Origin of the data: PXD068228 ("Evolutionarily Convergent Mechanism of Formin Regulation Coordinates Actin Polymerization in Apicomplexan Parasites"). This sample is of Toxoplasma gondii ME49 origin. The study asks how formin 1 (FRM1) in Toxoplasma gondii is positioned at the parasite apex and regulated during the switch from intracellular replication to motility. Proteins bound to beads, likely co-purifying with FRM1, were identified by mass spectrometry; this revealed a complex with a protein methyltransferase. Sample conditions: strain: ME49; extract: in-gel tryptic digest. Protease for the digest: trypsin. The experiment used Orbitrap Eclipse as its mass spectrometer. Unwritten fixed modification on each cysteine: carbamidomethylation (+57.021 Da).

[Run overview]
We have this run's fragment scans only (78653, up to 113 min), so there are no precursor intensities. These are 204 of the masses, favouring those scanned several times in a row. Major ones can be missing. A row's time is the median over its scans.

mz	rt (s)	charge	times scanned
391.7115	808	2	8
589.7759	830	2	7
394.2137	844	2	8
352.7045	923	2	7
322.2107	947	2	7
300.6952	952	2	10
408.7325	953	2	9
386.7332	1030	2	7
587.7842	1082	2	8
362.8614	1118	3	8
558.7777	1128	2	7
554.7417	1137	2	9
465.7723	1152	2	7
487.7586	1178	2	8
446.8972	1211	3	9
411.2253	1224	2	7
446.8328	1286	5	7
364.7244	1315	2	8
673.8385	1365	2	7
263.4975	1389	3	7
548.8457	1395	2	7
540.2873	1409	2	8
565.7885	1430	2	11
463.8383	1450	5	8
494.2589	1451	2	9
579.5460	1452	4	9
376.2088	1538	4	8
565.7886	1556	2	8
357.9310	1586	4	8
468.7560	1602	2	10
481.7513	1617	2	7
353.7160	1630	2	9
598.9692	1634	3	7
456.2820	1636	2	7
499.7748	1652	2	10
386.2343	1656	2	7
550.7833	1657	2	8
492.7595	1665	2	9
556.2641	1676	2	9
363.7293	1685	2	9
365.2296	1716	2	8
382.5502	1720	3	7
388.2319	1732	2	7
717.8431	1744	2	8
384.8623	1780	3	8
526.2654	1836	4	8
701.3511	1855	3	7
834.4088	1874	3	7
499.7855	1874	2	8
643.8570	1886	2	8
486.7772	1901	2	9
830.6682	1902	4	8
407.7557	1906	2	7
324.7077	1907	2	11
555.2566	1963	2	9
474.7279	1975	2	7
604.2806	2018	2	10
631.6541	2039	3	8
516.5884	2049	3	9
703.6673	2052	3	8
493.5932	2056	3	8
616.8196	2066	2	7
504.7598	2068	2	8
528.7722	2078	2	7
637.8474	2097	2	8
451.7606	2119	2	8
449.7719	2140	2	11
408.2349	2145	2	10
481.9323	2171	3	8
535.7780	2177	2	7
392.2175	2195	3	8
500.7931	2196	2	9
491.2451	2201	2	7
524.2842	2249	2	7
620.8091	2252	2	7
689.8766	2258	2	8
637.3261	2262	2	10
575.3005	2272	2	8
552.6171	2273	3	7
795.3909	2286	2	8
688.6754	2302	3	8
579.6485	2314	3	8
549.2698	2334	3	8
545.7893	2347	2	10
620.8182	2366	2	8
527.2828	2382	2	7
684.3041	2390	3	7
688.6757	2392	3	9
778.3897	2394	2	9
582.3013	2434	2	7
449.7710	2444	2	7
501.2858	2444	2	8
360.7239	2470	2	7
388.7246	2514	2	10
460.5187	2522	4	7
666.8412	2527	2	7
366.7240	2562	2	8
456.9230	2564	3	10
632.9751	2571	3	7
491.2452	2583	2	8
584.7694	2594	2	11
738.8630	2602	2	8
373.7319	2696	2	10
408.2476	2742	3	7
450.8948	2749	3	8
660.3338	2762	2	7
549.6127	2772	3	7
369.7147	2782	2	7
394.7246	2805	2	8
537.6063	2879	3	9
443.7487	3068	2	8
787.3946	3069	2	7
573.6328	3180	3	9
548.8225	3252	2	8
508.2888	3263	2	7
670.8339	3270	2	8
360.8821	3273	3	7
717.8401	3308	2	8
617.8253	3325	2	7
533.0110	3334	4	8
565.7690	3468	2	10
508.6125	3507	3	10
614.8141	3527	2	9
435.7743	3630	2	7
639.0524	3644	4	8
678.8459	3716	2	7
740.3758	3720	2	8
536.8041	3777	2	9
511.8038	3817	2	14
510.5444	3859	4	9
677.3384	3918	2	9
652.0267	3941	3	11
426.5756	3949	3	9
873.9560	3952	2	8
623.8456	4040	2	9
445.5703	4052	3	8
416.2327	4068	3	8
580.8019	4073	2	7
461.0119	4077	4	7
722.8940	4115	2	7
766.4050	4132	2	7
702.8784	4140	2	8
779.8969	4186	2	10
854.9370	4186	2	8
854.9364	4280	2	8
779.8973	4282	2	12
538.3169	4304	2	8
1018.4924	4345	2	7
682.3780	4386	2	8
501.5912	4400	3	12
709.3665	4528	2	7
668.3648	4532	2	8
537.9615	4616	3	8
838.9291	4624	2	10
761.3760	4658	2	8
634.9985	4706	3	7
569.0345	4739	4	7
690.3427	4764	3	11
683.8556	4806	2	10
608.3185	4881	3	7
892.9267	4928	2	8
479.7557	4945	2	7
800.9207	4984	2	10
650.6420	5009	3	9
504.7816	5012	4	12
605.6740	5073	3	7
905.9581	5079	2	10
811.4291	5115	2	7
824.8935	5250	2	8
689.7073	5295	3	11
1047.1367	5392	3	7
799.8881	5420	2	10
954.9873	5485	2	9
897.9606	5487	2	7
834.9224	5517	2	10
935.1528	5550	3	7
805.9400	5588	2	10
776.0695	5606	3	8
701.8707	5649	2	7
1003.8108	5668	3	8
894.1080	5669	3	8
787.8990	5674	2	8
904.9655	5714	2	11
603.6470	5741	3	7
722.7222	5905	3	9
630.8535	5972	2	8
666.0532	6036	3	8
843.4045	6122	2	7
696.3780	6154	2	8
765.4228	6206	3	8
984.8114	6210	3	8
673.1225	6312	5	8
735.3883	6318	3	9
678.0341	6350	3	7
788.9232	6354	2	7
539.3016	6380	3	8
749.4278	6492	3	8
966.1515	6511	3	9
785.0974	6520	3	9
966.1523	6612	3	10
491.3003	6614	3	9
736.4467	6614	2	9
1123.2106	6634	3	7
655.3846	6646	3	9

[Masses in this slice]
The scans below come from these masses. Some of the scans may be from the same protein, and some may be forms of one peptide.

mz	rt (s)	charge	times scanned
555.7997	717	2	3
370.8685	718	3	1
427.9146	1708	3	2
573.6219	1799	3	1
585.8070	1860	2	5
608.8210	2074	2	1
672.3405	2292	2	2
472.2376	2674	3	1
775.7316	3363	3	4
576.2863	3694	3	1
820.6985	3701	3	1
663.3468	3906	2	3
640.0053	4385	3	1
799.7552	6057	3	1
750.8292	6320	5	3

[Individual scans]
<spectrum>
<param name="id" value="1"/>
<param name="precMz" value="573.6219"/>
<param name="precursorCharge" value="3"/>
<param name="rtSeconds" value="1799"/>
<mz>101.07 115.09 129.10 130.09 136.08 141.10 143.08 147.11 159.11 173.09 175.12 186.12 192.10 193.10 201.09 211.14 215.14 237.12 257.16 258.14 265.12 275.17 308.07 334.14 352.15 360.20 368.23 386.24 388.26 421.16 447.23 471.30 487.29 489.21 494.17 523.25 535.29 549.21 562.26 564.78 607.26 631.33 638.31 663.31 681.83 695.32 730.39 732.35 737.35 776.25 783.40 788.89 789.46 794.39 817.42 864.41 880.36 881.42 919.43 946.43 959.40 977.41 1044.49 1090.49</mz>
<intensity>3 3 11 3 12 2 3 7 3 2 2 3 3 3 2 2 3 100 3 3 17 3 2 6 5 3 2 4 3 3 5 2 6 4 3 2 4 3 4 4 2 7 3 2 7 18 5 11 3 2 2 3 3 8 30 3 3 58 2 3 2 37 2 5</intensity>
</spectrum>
Likeliest peptide: AALTSGKLPGCTDSGAGR
Certainty: 0.99
Also possible: n/a
Assigned peaks: y(1) 175.12, y(4) 360.20, y(5) 447.23, y(6) 562.26, y(7) 663.31, y(9) 880.36, y(10) 977.41, y(10)^2 489.21, y(11) 1090.49, y(13)^2 638.31, y(14)^2 681.83, y(15)^2 732.35, y(16)^2 788.89, b(2) 143.08, y(10)-H2O 959.40, a(2) 115.09, SGKL internal 386.24
Further peaks fit a co-eluting peptide: TYSVCM[+15.9949]LQK, 2+, precursor 573.27. Ions: y(1) 147.11, b(2) 265.12, y(2) 275.17, b(3) 352.15, y(3) 388.26, y(4) 535.29, y(5) 695.32, y(6) 794.39, y(7) 881.42, y(8) 1044.49

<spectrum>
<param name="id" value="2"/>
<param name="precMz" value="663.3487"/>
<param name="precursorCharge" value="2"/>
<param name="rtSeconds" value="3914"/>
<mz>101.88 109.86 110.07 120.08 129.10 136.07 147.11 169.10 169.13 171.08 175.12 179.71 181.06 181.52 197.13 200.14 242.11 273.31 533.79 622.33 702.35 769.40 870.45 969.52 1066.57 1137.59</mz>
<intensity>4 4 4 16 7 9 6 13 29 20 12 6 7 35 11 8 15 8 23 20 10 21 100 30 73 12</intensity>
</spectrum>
Likeliest peptide: TSAPVTFFQATR
Certainty: 0.99
Also possible: n/a
Assigned peaks: y(1) 175.12, y(5) 622.33, y(6) 769.40, y(7) 870.45, y(8) 969.52, y(9) 1066.57, y(9)^2 533.79, y(10) 1137.59, b(2)-H2O 171.08, b(3)-H2O 242.11, AP internal 169.10, PV-CO internal 169.13, PV internal 197.13, immonium F 120.08

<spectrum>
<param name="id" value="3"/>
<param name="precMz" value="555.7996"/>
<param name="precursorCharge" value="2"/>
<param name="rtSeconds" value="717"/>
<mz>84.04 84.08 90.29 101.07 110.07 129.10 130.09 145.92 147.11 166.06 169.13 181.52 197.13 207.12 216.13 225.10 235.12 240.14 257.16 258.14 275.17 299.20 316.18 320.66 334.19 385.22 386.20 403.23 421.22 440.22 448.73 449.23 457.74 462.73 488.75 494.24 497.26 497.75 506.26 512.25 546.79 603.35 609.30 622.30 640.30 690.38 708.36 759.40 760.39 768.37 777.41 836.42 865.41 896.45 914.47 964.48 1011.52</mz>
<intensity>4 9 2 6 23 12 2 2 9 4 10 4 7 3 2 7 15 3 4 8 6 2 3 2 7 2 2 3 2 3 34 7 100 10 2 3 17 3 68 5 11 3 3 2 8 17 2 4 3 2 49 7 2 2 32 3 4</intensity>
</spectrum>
Likeliest peptide: VPHSSSLQQK
Certainty: 0.99
Also possible: n/a
Assigned peaks: y(1) 147.11, y(2) 275.17, y(3) 403.23, y(5) 603.35, y(6) 690.38, y(7) 777.41, y(8) 914.47, y(8)^2 457.74, y(9) 1011.52, y(9)^2 506.26, b(2) 197.13, b(3) 334.19, b(4) 421.22, b(7) 708.36, b(8) 836.42, b(9) 964.48, y(1)-H2O 129.10, y(1)-NH3 130.09, y(2)-H2O 257.16, y(2)-NH3 258.14, y(3)-H2O 385.22, y(3)-NH3 386.20, y(7)-H2O 759.40, y(7)-NH3 760.39, y(8)-H2O 896.45, y(8)-H2O^2 448.73, y(8)-NH3^2 449.23, y(9)-H2O^2 497.26, y(9)-NH3^2 497.75, b(3)-H2O 316.18, a(2) 169.13, prec-H2O^2 546.79, PH-CO internal 207.12, HS internal 225.10, PH internal 235.12, PHSSSL internal 609.30, immonium Q-NH3 84.04, immonium K-NH3 84.08, immonium Q 101.07, immonium H 110.07

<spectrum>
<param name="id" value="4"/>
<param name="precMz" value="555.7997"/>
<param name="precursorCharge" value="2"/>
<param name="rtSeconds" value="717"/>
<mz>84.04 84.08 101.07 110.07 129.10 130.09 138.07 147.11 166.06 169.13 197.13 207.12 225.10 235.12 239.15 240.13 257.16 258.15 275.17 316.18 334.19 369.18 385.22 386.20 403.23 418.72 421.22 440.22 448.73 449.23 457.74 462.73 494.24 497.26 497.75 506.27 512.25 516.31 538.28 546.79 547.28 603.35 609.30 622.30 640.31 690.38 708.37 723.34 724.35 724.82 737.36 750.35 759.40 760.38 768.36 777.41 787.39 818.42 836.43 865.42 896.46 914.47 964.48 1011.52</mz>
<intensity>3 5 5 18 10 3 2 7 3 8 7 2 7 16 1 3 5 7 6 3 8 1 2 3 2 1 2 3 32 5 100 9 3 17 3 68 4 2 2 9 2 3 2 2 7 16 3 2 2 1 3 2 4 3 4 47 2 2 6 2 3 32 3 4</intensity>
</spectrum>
The same precursor as scan 3 and at about the same time. Recurring here: that scan's y(3), y(5), y(6), y(7), y(8), y(8)^2, y(9) and y(9)^2.
Likeliest peptide: VPHSSSLQQK
Certainty: 0.99
Also possible: n/a
Assigned peaks: y(1) 147.11, y(2) 275.17, y(3) 403.23, y(4) 516.31, y(5) 603.35, y(6) 690.38, y(7) 777.41, y(8) 914.47, y(8)^2 457.74, y(9) 1011.52, y(9)^2 506.27, b(2) 197.13, b(3) 334.19, b(4) 421.22, b(7) 708.37, b(8) 836.43, b(8)^2 418.72, b(9) 964.48, y(1)-H2O 129.10, y(1)-NH3 130.09, y(2)-H2O 257.16, y(2)-NH3 258.15, y(3)-H2O 385.22, y(3)-NH3 386.20, y(7)-H2O 759.40, y(7)-NH3 760.38, y(8)-H2O 896.46, y(8)-H2O^2 448.73, y(8)-NH3^2 449.23, y(9)-H2O^2 497.26, y(9)-NH3^2 497.75, b(3)-H2O 316.18, b(8)-H2O 818.42, a(2) 169.13, prec-H2O^2 546.79, prec-NH3^2 547.28, PH-CO internal 207.12, HS internal 225.10, PH internal 235.12, PHSSSL internal 609.30, immonium Q-NH3 84.04, immonium K-NH3 84.08, immonium Q 101.07, immonium H 110.07

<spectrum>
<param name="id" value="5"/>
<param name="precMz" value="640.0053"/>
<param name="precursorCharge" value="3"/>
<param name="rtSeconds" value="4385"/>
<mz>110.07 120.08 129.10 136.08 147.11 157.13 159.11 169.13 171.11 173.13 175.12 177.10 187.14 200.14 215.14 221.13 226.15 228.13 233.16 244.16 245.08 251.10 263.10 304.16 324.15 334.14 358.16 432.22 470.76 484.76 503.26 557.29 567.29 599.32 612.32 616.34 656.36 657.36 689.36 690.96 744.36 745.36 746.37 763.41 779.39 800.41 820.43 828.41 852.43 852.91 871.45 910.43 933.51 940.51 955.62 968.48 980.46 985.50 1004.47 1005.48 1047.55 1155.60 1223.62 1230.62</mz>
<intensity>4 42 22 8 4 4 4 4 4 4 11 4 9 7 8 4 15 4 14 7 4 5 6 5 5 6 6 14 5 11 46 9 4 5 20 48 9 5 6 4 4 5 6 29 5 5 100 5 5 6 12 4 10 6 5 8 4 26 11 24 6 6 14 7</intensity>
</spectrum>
Likeliest peptide: AKDEIVSGANLGFLAQER
Certainty: 0.99
Also possible: n/a
Assigned peaks: y(1) 175.12, y(2) 304.16, y(3) 432.22, y(4) 503.26, y(5) 616.34, y(6) 763.41, y(7) 820.43, y(8) 933.51, y(9) 1047.55, b(2) 200.14, b(5) 557.29, b(6) 656.36, b(8) 800.41, b(9) 871.45, b(10) 985.50, b(12) 1155.60, y(5)-NH3 599.32, y(6)-NH3 746.37, LG internal 171.11, NL internal 228.13, DEI internal 358.16, immonium F 120.08

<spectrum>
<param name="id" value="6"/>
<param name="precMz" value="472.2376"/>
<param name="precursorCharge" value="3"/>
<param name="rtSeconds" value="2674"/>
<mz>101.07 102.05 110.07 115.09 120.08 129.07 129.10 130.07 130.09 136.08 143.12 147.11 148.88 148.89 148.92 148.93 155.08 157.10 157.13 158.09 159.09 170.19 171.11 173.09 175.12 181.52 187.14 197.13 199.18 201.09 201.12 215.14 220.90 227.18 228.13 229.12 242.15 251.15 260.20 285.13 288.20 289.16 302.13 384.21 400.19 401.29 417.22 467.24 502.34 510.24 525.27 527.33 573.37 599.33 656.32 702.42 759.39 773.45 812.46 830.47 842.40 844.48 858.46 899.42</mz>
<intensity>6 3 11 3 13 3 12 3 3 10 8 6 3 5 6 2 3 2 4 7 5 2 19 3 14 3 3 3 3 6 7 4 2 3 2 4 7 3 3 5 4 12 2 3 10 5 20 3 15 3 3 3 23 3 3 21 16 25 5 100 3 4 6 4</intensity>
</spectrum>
Likeliest peptide: GSQFHVWGVQGGR
Certainty: 0.99
Also possible: n/a
Assigned peaks: y(1) 175.12, y(3) 289.16, y(4) 417.22, y(7) 759.39, y(8) 858.46, b(6) 656.32, b(7) 842.40, b(8) 899.42, y(1)-NH3 158.09, y(4)-NH3 400.19, FHV internal 384.21, immonium Q 101.07, immonium H 110.07, immonium F 120.08, immonium W 159.09
Further peaks fit a co-eluting peptide: IGAEATLLR, 2+, precursor 472.28. Ions: b(2) 171.11, b(3) 242.15, y(2) 288.20, y(3) 401.29, y(4) 502.34, y(5) 573.37, y(6) 702.42, y(7) 773.45, y(8) 830.47

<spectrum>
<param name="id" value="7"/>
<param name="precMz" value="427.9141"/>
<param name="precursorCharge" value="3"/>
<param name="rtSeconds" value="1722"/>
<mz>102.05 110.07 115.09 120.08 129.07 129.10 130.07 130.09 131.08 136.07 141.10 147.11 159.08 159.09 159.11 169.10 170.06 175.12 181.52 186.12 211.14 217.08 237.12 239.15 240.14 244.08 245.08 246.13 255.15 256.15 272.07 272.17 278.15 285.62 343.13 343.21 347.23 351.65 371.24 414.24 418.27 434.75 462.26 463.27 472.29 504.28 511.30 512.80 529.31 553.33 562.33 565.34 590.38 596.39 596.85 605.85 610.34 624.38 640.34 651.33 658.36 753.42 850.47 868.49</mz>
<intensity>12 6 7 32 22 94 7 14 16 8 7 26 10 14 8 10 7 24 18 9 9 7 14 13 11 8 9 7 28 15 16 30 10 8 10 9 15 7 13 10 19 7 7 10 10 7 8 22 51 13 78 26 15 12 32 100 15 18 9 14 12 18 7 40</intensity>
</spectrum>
Likeliest peptide: ASVRPLEGTVPR
Certainty: 0.99
Also possible: n/a
Assigned peaks: y(1) 175.12, y(2) 272.17, y(3) 371.24, y(3)^2 186.12, y(4) 472.29, y(5) 529.31, y(6) 658.36, y(8) 868.49, y(8)^2 434.75, y(9)^2 512.80, y(10)^2 562.33, y(11)^2 605.85, b(2) 159.08, b(4) 414.24, b(5) 511.30, b(5)^2 256.15, b(6) 624.38, b(7) 753.42, y(2)-NH3 255.15, y(6)-H2O 640.34, y(8)-H2O 850.47, y(9)-NH3^2 504.28, y(10)-H2O^2 553.33, y(11)-H2O^2 596.85, b(3)-H2O 240.14, a(2) 131.08, a(6) 596.39, PL internal 211.14, SVR internal 343.21, immonium E 102.05

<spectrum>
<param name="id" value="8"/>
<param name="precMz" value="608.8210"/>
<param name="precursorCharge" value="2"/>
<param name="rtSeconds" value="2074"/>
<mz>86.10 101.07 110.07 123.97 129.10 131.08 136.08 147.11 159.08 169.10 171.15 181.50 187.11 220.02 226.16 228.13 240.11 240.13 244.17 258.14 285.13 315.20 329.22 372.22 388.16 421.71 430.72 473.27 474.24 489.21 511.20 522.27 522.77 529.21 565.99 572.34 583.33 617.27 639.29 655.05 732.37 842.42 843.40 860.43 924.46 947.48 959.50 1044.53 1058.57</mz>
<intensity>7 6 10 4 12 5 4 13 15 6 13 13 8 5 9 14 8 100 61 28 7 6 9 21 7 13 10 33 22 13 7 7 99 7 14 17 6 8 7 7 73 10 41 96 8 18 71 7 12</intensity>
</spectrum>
Likeliest peptide: ASVVQCVTGAPK
Certainty: 0.99
Also possible: n/a
Assigned peaks: y(1) 147.11, y(2) 244.17, y(3) 315.20, y(4) 372.22, y(5) 473.27, y(6) 572.34, y(7) 732.37, y(8) 860.43, y(8)^2 430.72, y(9) 959.50, y(10) 1058.57, b(2) 159.08, b(3) 258.14, y(1)-H2O 129.10, y(2)-H2O 226.16, y(8)-H2O 842.42, y(8)-NH3 843.40, y(8)-H2O^2 421.71, b(3)-H2O 240.13, a(2) 131.08, AP internal 169.10, SV internal 187.11, VQ internal 228.13, VQC internal 388.16, QCVT internal 489.21, immonium Q 101.07

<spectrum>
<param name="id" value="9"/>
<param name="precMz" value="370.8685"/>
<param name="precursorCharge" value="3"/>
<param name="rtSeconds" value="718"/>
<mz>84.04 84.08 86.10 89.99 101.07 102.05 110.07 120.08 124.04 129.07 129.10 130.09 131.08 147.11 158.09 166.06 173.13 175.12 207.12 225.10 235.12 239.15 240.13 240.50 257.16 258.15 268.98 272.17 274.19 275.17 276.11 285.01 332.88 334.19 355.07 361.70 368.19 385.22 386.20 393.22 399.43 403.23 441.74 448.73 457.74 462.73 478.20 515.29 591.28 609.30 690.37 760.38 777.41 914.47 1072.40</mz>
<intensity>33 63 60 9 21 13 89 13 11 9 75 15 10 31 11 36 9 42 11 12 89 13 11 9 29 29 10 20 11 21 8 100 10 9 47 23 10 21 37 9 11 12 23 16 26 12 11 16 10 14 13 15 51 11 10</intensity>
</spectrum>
Same neutral mass as scan 3, in a different charge state and at about the same time. The peaks in common include scan 3's b(3), y(1), y(2), y(3), y(6), y(7), y(8) and y(8)^2.
Likeliest peptide: VPHSSSLQQK
Certainty: 0.99
Also possible: n/a
Assigned peaks: y(1) 147.11, y(2) 275.17, y(3) 403.23, y(6) 690.37, y(7) 777.41, y(8) 914.47, y(8)^2 457.74, b(3) 334.19, y(1)-H2O 129.10, y(1)-NH3 130.09, y(2)-H2O 257.16, y(2)-NH3 258.15, y(3)-H2O 385.22, y(3)-NH3 386.20, y(7)-NH3 760.38, y(8)-H2O^2 448.73, PHSSSL internal 609.30, immonium Q-NH3 84.04, immonium K-NH3 84.08, immonium L/I 86.10, immonium Q 101.07, immonium H 110.07

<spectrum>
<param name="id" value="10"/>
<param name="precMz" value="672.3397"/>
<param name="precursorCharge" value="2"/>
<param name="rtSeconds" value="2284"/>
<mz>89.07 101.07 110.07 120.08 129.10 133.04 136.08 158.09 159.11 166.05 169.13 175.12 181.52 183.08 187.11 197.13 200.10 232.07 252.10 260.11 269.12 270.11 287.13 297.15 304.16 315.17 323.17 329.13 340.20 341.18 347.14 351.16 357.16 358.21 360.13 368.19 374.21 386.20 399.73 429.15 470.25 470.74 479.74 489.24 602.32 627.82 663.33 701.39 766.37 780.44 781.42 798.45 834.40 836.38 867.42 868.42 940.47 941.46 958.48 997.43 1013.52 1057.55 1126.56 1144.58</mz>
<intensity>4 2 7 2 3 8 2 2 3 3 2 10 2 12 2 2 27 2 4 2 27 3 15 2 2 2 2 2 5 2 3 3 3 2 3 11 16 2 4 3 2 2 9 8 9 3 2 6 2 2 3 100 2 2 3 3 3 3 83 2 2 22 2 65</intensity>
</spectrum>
Likeliest peptide: AQSVCPVLDAQR
Certainty: 0.99
Also possible: n/a
Assigned peaks: y(1) 175.12, y(3) 374.21, y(4) 489.24, y(5) 602.32, y(6) 701.39, y(7) 798.45, y(7)^2 399.73, y(8) 958.48, y(8)^2 479.74, y(9) 1057.55, y(10) 1144.58, b(2) 200.10, b(3) 287.13, b(4) 386.20, y(1)-NH3 158.09, y(7)-H2O 780.44, y(7)-NH3 781.42, y(8)-H2O 940.47, y(8)-NH3 941.46, y(8)-H2O^2 470.74, y(10)-H2O 1126.56, y(11)-H2O^2 627.82, b(2)-NH3 183.08, b(3)-H2O 269.12, b(3)-NH3 270.11, b(4)-H2O 368.19, a(4) 358.21, prec-H2O^2 663.33, SV-CO internal 159.11, PV-CO internal 169.13, SV internal 187.11, PV internal 197.13, VC internal 260.11, QSV-H2O internal 297.15, QSV internal 315.17, SVC-H2O internal 329.13, SVC internal 347.14, VCP internal 357.16, immonium Q 101.07, immonium C(cam) 133.04

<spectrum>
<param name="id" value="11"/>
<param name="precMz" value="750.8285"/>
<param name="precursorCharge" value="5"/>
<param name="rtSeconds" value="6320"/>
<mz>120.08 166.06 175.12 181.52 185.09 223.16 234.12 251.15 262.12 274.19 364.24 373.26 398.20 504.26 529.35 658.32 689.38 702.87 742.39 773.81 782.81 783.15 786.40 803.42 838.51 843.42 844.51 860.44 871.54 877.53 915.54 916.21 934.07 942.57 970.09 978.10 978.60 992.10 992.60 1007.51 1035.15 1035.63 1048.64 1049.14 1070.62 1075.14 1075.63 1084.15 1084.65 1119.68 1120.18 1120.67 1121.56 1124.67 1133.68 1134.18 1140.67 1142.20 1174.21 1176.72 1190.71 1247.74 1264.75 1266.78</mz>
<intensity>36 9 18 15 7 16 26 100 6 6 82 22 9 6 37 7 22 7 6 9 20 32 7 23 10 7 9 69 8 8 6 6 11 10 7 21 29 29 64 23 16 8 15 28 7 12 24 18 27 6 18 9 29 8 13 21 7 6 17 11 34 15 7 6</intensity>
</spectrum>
Likeliest peptide: LHLPIGLFIRPLAPIRPGSPTVPSVNFGNCGVVVR
Certainty: 0.90
Also possible: n/a
Assigned peaks: y(1) 175.12, y(2) 274.19, y(3) 373.26, y(5) 529.35, y(6) 689.38, y(7) 803.42, y(8) 860.44, y(9) 1007.51, y(9)^2 504.26, y(10) 1121.56, b(2) 251.15, b(3) 364.24, b(22)^3 782.81, y(7)-NH3 786.40, y(8)-NH3 843.42, a(2) 223.16, SP internal 185.09, NF-CO internal 234.12, NF internal 262.12, PSVN internal 398.20, immonium F 120.08, b(22)^3 M+1 783.15

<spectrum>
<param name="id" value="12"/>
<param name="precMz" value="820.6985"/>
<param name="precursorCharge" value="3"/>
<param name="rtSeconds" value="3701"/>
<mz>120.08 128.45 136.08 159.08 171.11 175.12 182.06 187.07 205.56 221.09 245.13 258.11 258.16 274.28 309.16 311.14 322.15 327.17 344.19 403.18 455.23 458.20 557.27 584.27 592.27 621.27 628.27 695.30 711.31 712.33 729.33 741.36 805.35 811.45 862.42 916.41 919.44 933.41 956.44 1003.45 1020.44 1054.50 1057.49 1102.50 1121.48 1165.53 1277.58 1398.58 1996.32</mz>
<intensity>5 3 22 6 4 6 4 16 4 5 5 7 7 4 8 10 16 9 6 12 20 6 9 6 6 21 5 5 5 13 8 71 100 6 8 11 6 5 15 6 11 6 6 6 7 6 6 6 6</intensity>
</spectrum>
Likeliest peptide: DAAPTQQPFYGYTSQPSPSDM[+15.9949]R
Certainty: 0.99
Also possible: n/a
Assigned peaks: y(1) 175.12, y(2) 322.15, y(5) 621.27, y(5)^2 311.14, y(7) 805.35, y(7)^2 403.18, y(8) 933.41, y(9) 1020.44, y(10) 1121.48, b(2) 187.07, b(3) 258.11, b(6) 584.27, b(7) 712.33, b(9) 956.44, y(2)-CH4SO 258.16, y(5)-CH4SO 557.27, y(7)-CH4SO 741.36, y(8)-H2O^2 458.20, y(10)-CH4SO 1057.49, y(12)-CH4SO 1277.58, b(7)-NH3 695.30, b(10)-NH3 1102.50, a(2) 159.08, YG internal 221.09, PF internal 245.13, PTQ-H2O internal 309.16, PTQ internal 327.17, PTQQ internal 455.23, PFYGY internal 628.27, PFYGYT internal 729.33, immonium F 120.08, immonium Y 136.08

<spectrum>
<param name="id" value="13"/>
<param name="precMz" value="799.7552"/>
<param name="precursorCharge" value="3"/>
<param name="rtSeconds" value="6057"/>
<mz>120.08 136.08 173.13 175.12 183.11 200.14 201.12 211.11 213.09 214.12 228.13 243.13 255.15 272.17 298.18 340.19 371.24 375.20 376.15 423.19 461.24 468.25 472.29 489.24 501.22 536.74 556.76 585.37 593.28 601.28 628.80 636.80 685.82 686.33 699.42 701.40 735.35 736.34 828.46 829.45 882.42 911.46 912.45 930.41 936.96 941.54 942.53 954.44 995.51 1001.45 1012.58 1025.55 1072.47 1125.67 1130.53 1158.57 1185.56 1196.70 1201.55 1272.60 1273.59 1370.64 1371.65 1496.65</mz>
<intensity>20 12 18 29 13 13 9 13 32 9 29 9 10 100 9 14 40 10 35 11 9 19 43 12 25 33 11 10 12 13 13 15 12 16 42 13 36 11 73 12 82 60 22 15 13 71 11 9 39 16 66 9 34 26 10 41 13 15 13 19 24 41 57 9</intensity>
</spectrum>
Likeliest peptide: SLPLEQSCGSAAALALENLTVPR
Certainty: 0.99
Also possible: n/a
Assigned peaks: y(1) 175.12, y(2) 272.17, y(3) 371.24, y(4) 472.29, y(5) 585.37, y(6) 699.42, y(7) 828.46, y(8) 941.54, y(9) 1012.58, y(10) 1125.67, y(11) 1196.70, b(2) 201.12, b(3) 298.18, b(11) 1130.53, b(12) 1201.55, b(13) 1272.60, y(2)-NH3 255.15, y(4)-NH3^2 228.13, b(2)-H2O 183.11, b(9)-H2O 954.44, a(2) 173.13, AAA internal 214.12, LE internal 243.13, PLE internal 340.19, PLEQ internal 468.25, b(13) M+1 1273.59

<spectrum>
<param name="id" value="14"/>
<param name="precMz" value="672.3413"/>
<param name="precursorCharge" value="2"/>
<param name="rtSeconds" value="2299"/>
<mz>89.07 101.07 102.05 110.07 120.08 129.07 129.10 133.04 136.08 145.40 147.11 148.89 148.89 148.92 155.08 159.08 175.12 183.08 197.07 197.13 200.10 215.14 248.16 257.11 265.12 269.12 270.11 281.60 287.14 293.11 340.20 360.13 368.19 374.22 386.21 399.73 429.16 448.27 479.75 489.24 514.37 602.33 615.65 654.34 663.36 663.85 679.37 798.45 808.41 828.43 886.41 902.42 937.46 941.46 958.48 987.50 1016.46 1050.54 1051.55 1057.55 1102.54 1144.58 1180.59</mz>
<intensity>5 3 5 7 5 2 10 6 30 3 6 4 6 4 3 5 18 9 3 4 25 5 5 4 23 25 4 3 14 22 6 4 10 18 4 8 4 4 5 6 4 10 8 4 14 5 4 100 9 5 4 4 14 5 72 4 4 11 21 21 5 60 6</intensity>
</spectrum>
The same precursor as scan 10 and at about the same time. Recurring here: scan 10's y(4), y(5), y(7), y(7)^2, y(8), y(8)^2, y(9) and y(10).
Likeliest peptide: AQSVCPVLDAQR
Certainty: 0.99
Also possible: n/a
Assigned peaks: y(1) 175.12, y(3) 374.22, y(4) 489.24, y(5) 602.33, y(7) 798.45, y(7)^2 399.73, y(8) 958.48, y(8)^2 479.75, y(9) 1057.55, y(10) 1144.58, b(2) 200.10, b(3) 287.14, b(4) 386.21, y(8)-NH3 941.46, b(2)-NH3 183.08, b(3)-H2O 269.12, b(3)-NH3 270.11, b(4)-H2O 368.19, PV internal 197.13, immonium Q 101.07, immonium C(cam) 133.04

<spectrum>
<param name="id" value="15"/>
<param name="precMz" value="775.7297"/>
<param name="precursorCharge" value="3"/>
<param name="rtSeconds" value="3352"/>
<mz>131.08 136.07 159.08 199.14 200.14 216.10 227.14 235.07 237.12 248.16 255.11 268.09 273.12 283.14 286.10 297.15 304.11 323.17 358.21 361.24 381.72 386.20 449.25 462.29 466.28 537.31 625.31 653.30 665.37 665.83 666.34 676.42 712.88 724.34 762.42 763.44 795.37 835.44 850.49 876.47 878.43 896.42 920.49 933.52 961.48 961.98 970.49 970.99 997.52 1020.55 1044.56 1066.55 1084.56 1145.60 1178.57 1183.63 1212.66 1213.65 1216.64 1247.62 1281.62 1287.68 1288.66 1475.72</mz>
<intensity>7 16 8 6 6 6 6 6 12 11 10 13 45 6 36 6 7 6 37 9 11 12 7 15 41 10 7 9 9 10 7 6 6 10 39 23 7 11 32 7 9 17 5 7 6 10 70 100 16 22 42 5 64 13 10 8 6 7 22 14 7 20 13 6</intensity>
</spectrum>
Likeliest peptide: SAGGIPSSPFHAATPANPGAAPPPR
Certainty: 0.99
Also possible: n/a
Assigned peaks: y(4) 466.28, y(5) 537.31, y(7) 665.37, y(8) 762.42, y(8)^2 381.72, y(9) 876.47, y(11) 1044.56, y(12) 1145.60, y(13) 1216.64, y(14) 1287.68, y(15)^2 712.88, y(20)^2 970.49, b(2) 159.08, b(3) 216.10, b(4) 273.12, b(5) 386.20, b(14) 1281.62, y(4)-NH3 449.25, y(20)-H2O^2 961.48, y(20)-NH3^2 961.98, b(4)-H2O 255.11, a(2) 131.08, a(5) 358.21, PAN internal 283.14, PGAA internal 297.15, PFHAAT internal 625.31, PSSPFH internal 653.30, y(20)^2 M+1 970.99

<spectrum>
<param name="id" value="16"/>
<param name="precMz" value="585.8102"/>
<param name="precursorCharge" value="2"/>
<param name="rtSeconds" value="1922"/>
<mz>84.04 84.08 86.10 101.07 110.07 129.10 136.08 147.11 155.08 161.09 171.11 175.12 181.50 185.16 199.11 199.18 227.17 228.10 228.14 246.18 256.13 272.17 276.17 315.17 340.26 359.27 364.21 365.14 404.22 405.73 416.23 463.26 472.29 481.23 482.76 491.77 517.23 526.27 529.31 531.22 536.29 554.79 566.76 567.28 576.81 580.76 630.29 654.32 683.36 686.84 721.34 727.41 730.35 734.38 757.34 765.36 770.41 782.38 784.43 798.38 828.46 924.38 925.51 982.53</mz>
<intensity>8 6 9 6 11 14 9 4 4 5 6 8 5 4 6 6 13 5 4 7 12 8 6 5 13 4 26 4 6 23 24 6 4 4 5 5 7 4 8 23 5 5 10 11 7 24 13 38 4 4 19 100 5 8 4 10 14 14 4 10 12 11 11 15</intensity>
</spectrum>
Likeliest peptide: TSGPTPTLPGSR
Certainty: 0.99
Also possible: n/a
Assigned peaks: y(1) 175.12, y(4) 416.23, y(5) 529.31, y(7) 727.41, y(7)^2 364.21, y(8) 828.46, y(9) 925.51, y(9)^2 463.26, y(10) 982.53, y(10)^2 491.77, y(8)-H2O^2 405.73, y(10)-H2O^2 482.76, b(3)-H2O 228.10, a(2) 161.09, prec-H2O^2 576.81, GPT internal 256.13, immonium L/I 86.10

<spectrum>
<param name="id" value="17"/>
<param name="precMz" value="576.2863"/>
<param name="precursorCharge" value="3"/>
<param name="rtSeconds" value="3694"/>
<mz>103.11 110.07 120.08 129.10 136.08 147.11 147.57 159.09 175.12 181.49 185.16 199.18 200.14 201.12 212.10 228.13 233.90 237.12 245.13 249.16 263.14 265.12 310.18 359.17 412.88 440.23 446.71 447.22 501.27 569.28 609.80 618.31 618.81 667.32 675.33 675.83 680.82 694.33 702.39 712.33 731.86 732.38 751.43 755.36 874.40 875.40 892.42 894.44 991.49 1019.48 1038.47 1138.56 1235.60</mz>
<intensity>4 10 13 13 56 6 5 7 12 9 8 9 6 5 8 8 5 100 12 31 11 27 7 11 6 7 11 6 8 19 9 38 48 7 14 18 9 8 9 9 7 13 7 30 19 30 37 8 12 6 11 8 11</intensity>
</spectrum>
Likeliest peptide: TYINPFVHWEAHGR
Certainty: 0.99
Also possible: n/a
Assigned peaks: y(1) 175.12, y(4) 440.23, y(5) 569.28, y(6) 755.36, y(7) 892.42, y(7)^2 446.71, y(8) 991.49, y(9) 1138.56, y(10) 1235.60, y(10)^2 618.31, y(11)^2 675.33, b(2) 265.12, y(7)-H2O 874.40, y(10)-NH3^2 609.80, a(2) 237.12, IN-CO internal 200.14, NP internal 212.10, IN internal 228.13, PF internal 245.13, NPF internal 359.17, immonium H 110.07, immonium F 120.08, immonium Y 136.08, immonium W 159.09, y(10)^2 M+1 618.81, y(11)^2 M+1 675.83

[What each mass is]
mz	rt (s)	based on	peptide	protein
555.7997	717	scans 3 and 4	VPHSSSLQQK	Transport protein Sec24, putative (A0A125YZT1)
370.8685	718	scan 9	VPHSSSLQQK	Transport protein Sec24, putative (A0A125YZT1)
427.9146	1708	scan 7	ASVRPLEGTVPR	Zinc finger (CCCH type) motif-containing protein (S8EN13)
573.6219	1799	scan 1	AALTSGKLPGCTDSGAGR	Transport protein Sec24, putative (A0A125YZT1)
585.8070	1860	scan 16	TSGPTPTLPGSR	Zinc finger (CCCH type) motif-containing protein (S8EN13)
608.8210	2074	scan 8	ASVVQCVTGAPK	Zinc finger (CCCH type) motif-containing protein (S8EN13)
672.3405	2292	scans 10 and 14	AQSVCPVLDAQR	Zinc finger (CCCH type) motif-containing protein (S8EN13)
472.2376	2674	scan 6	GSQFHVWGVQGGR	Zinc finger (CCCH type) motif-containing protein (S8EN13)
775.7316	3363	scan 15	SAGGIPSSPFHAATPANPGAAPPPR	Transport protein Sec24, putative (A0A125YZT1)
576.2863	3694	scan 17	TYINPFVHWEAHGR	Transport protein Sec24, putative (A0A125YZT1)
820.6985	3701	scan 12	DAAPTQQPFYGYTSQPSPSDM[+15.9949]R	Transport protein Sec24, putative (A0A125YZT1)
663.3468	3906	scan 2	TSAPVTFFQATR	Zinc finger (CCCH type) motif-containing protein (S8EN13)
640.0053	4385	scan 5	AKDEIVSGANLGFLAQER	Zinc finger (CCCH type) motif-containing protein (S8EN13)
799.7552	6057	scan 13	SLPLEQSCGSAAALALENLTVPR	Zinc finger (CCCH type) motif-containing protein (S8EN13)
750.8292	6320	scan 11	LHLPIGLFIRPLAPIRPGSPTVPSVNFGNCGVVVR	Transport protein Sec24, putative (A0A125YZT1)

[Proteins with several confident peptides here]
- Scans 1, 3, 4, 9, 11, 12, 15 and 17: 6 peptides of Transport protein Sec24, putative (TGME49_277000, A0A125YZT1). These scans cover residues 24-45, 95-119, 186-230, 236-249 and 333-350 of its 1019 residues.
- Scans 2, 5, 6, 7, 8, 10, 13, 14 and 16: 8 peptides of Zinc finger (CCCH type) motif-containing protein (TGME49_219120, S8EN13). These scans cover residues 224-235, 288-299, 380-402, 527-538, 543-554, 777-789, 910-921 and 986-1003 of its 1086 residues.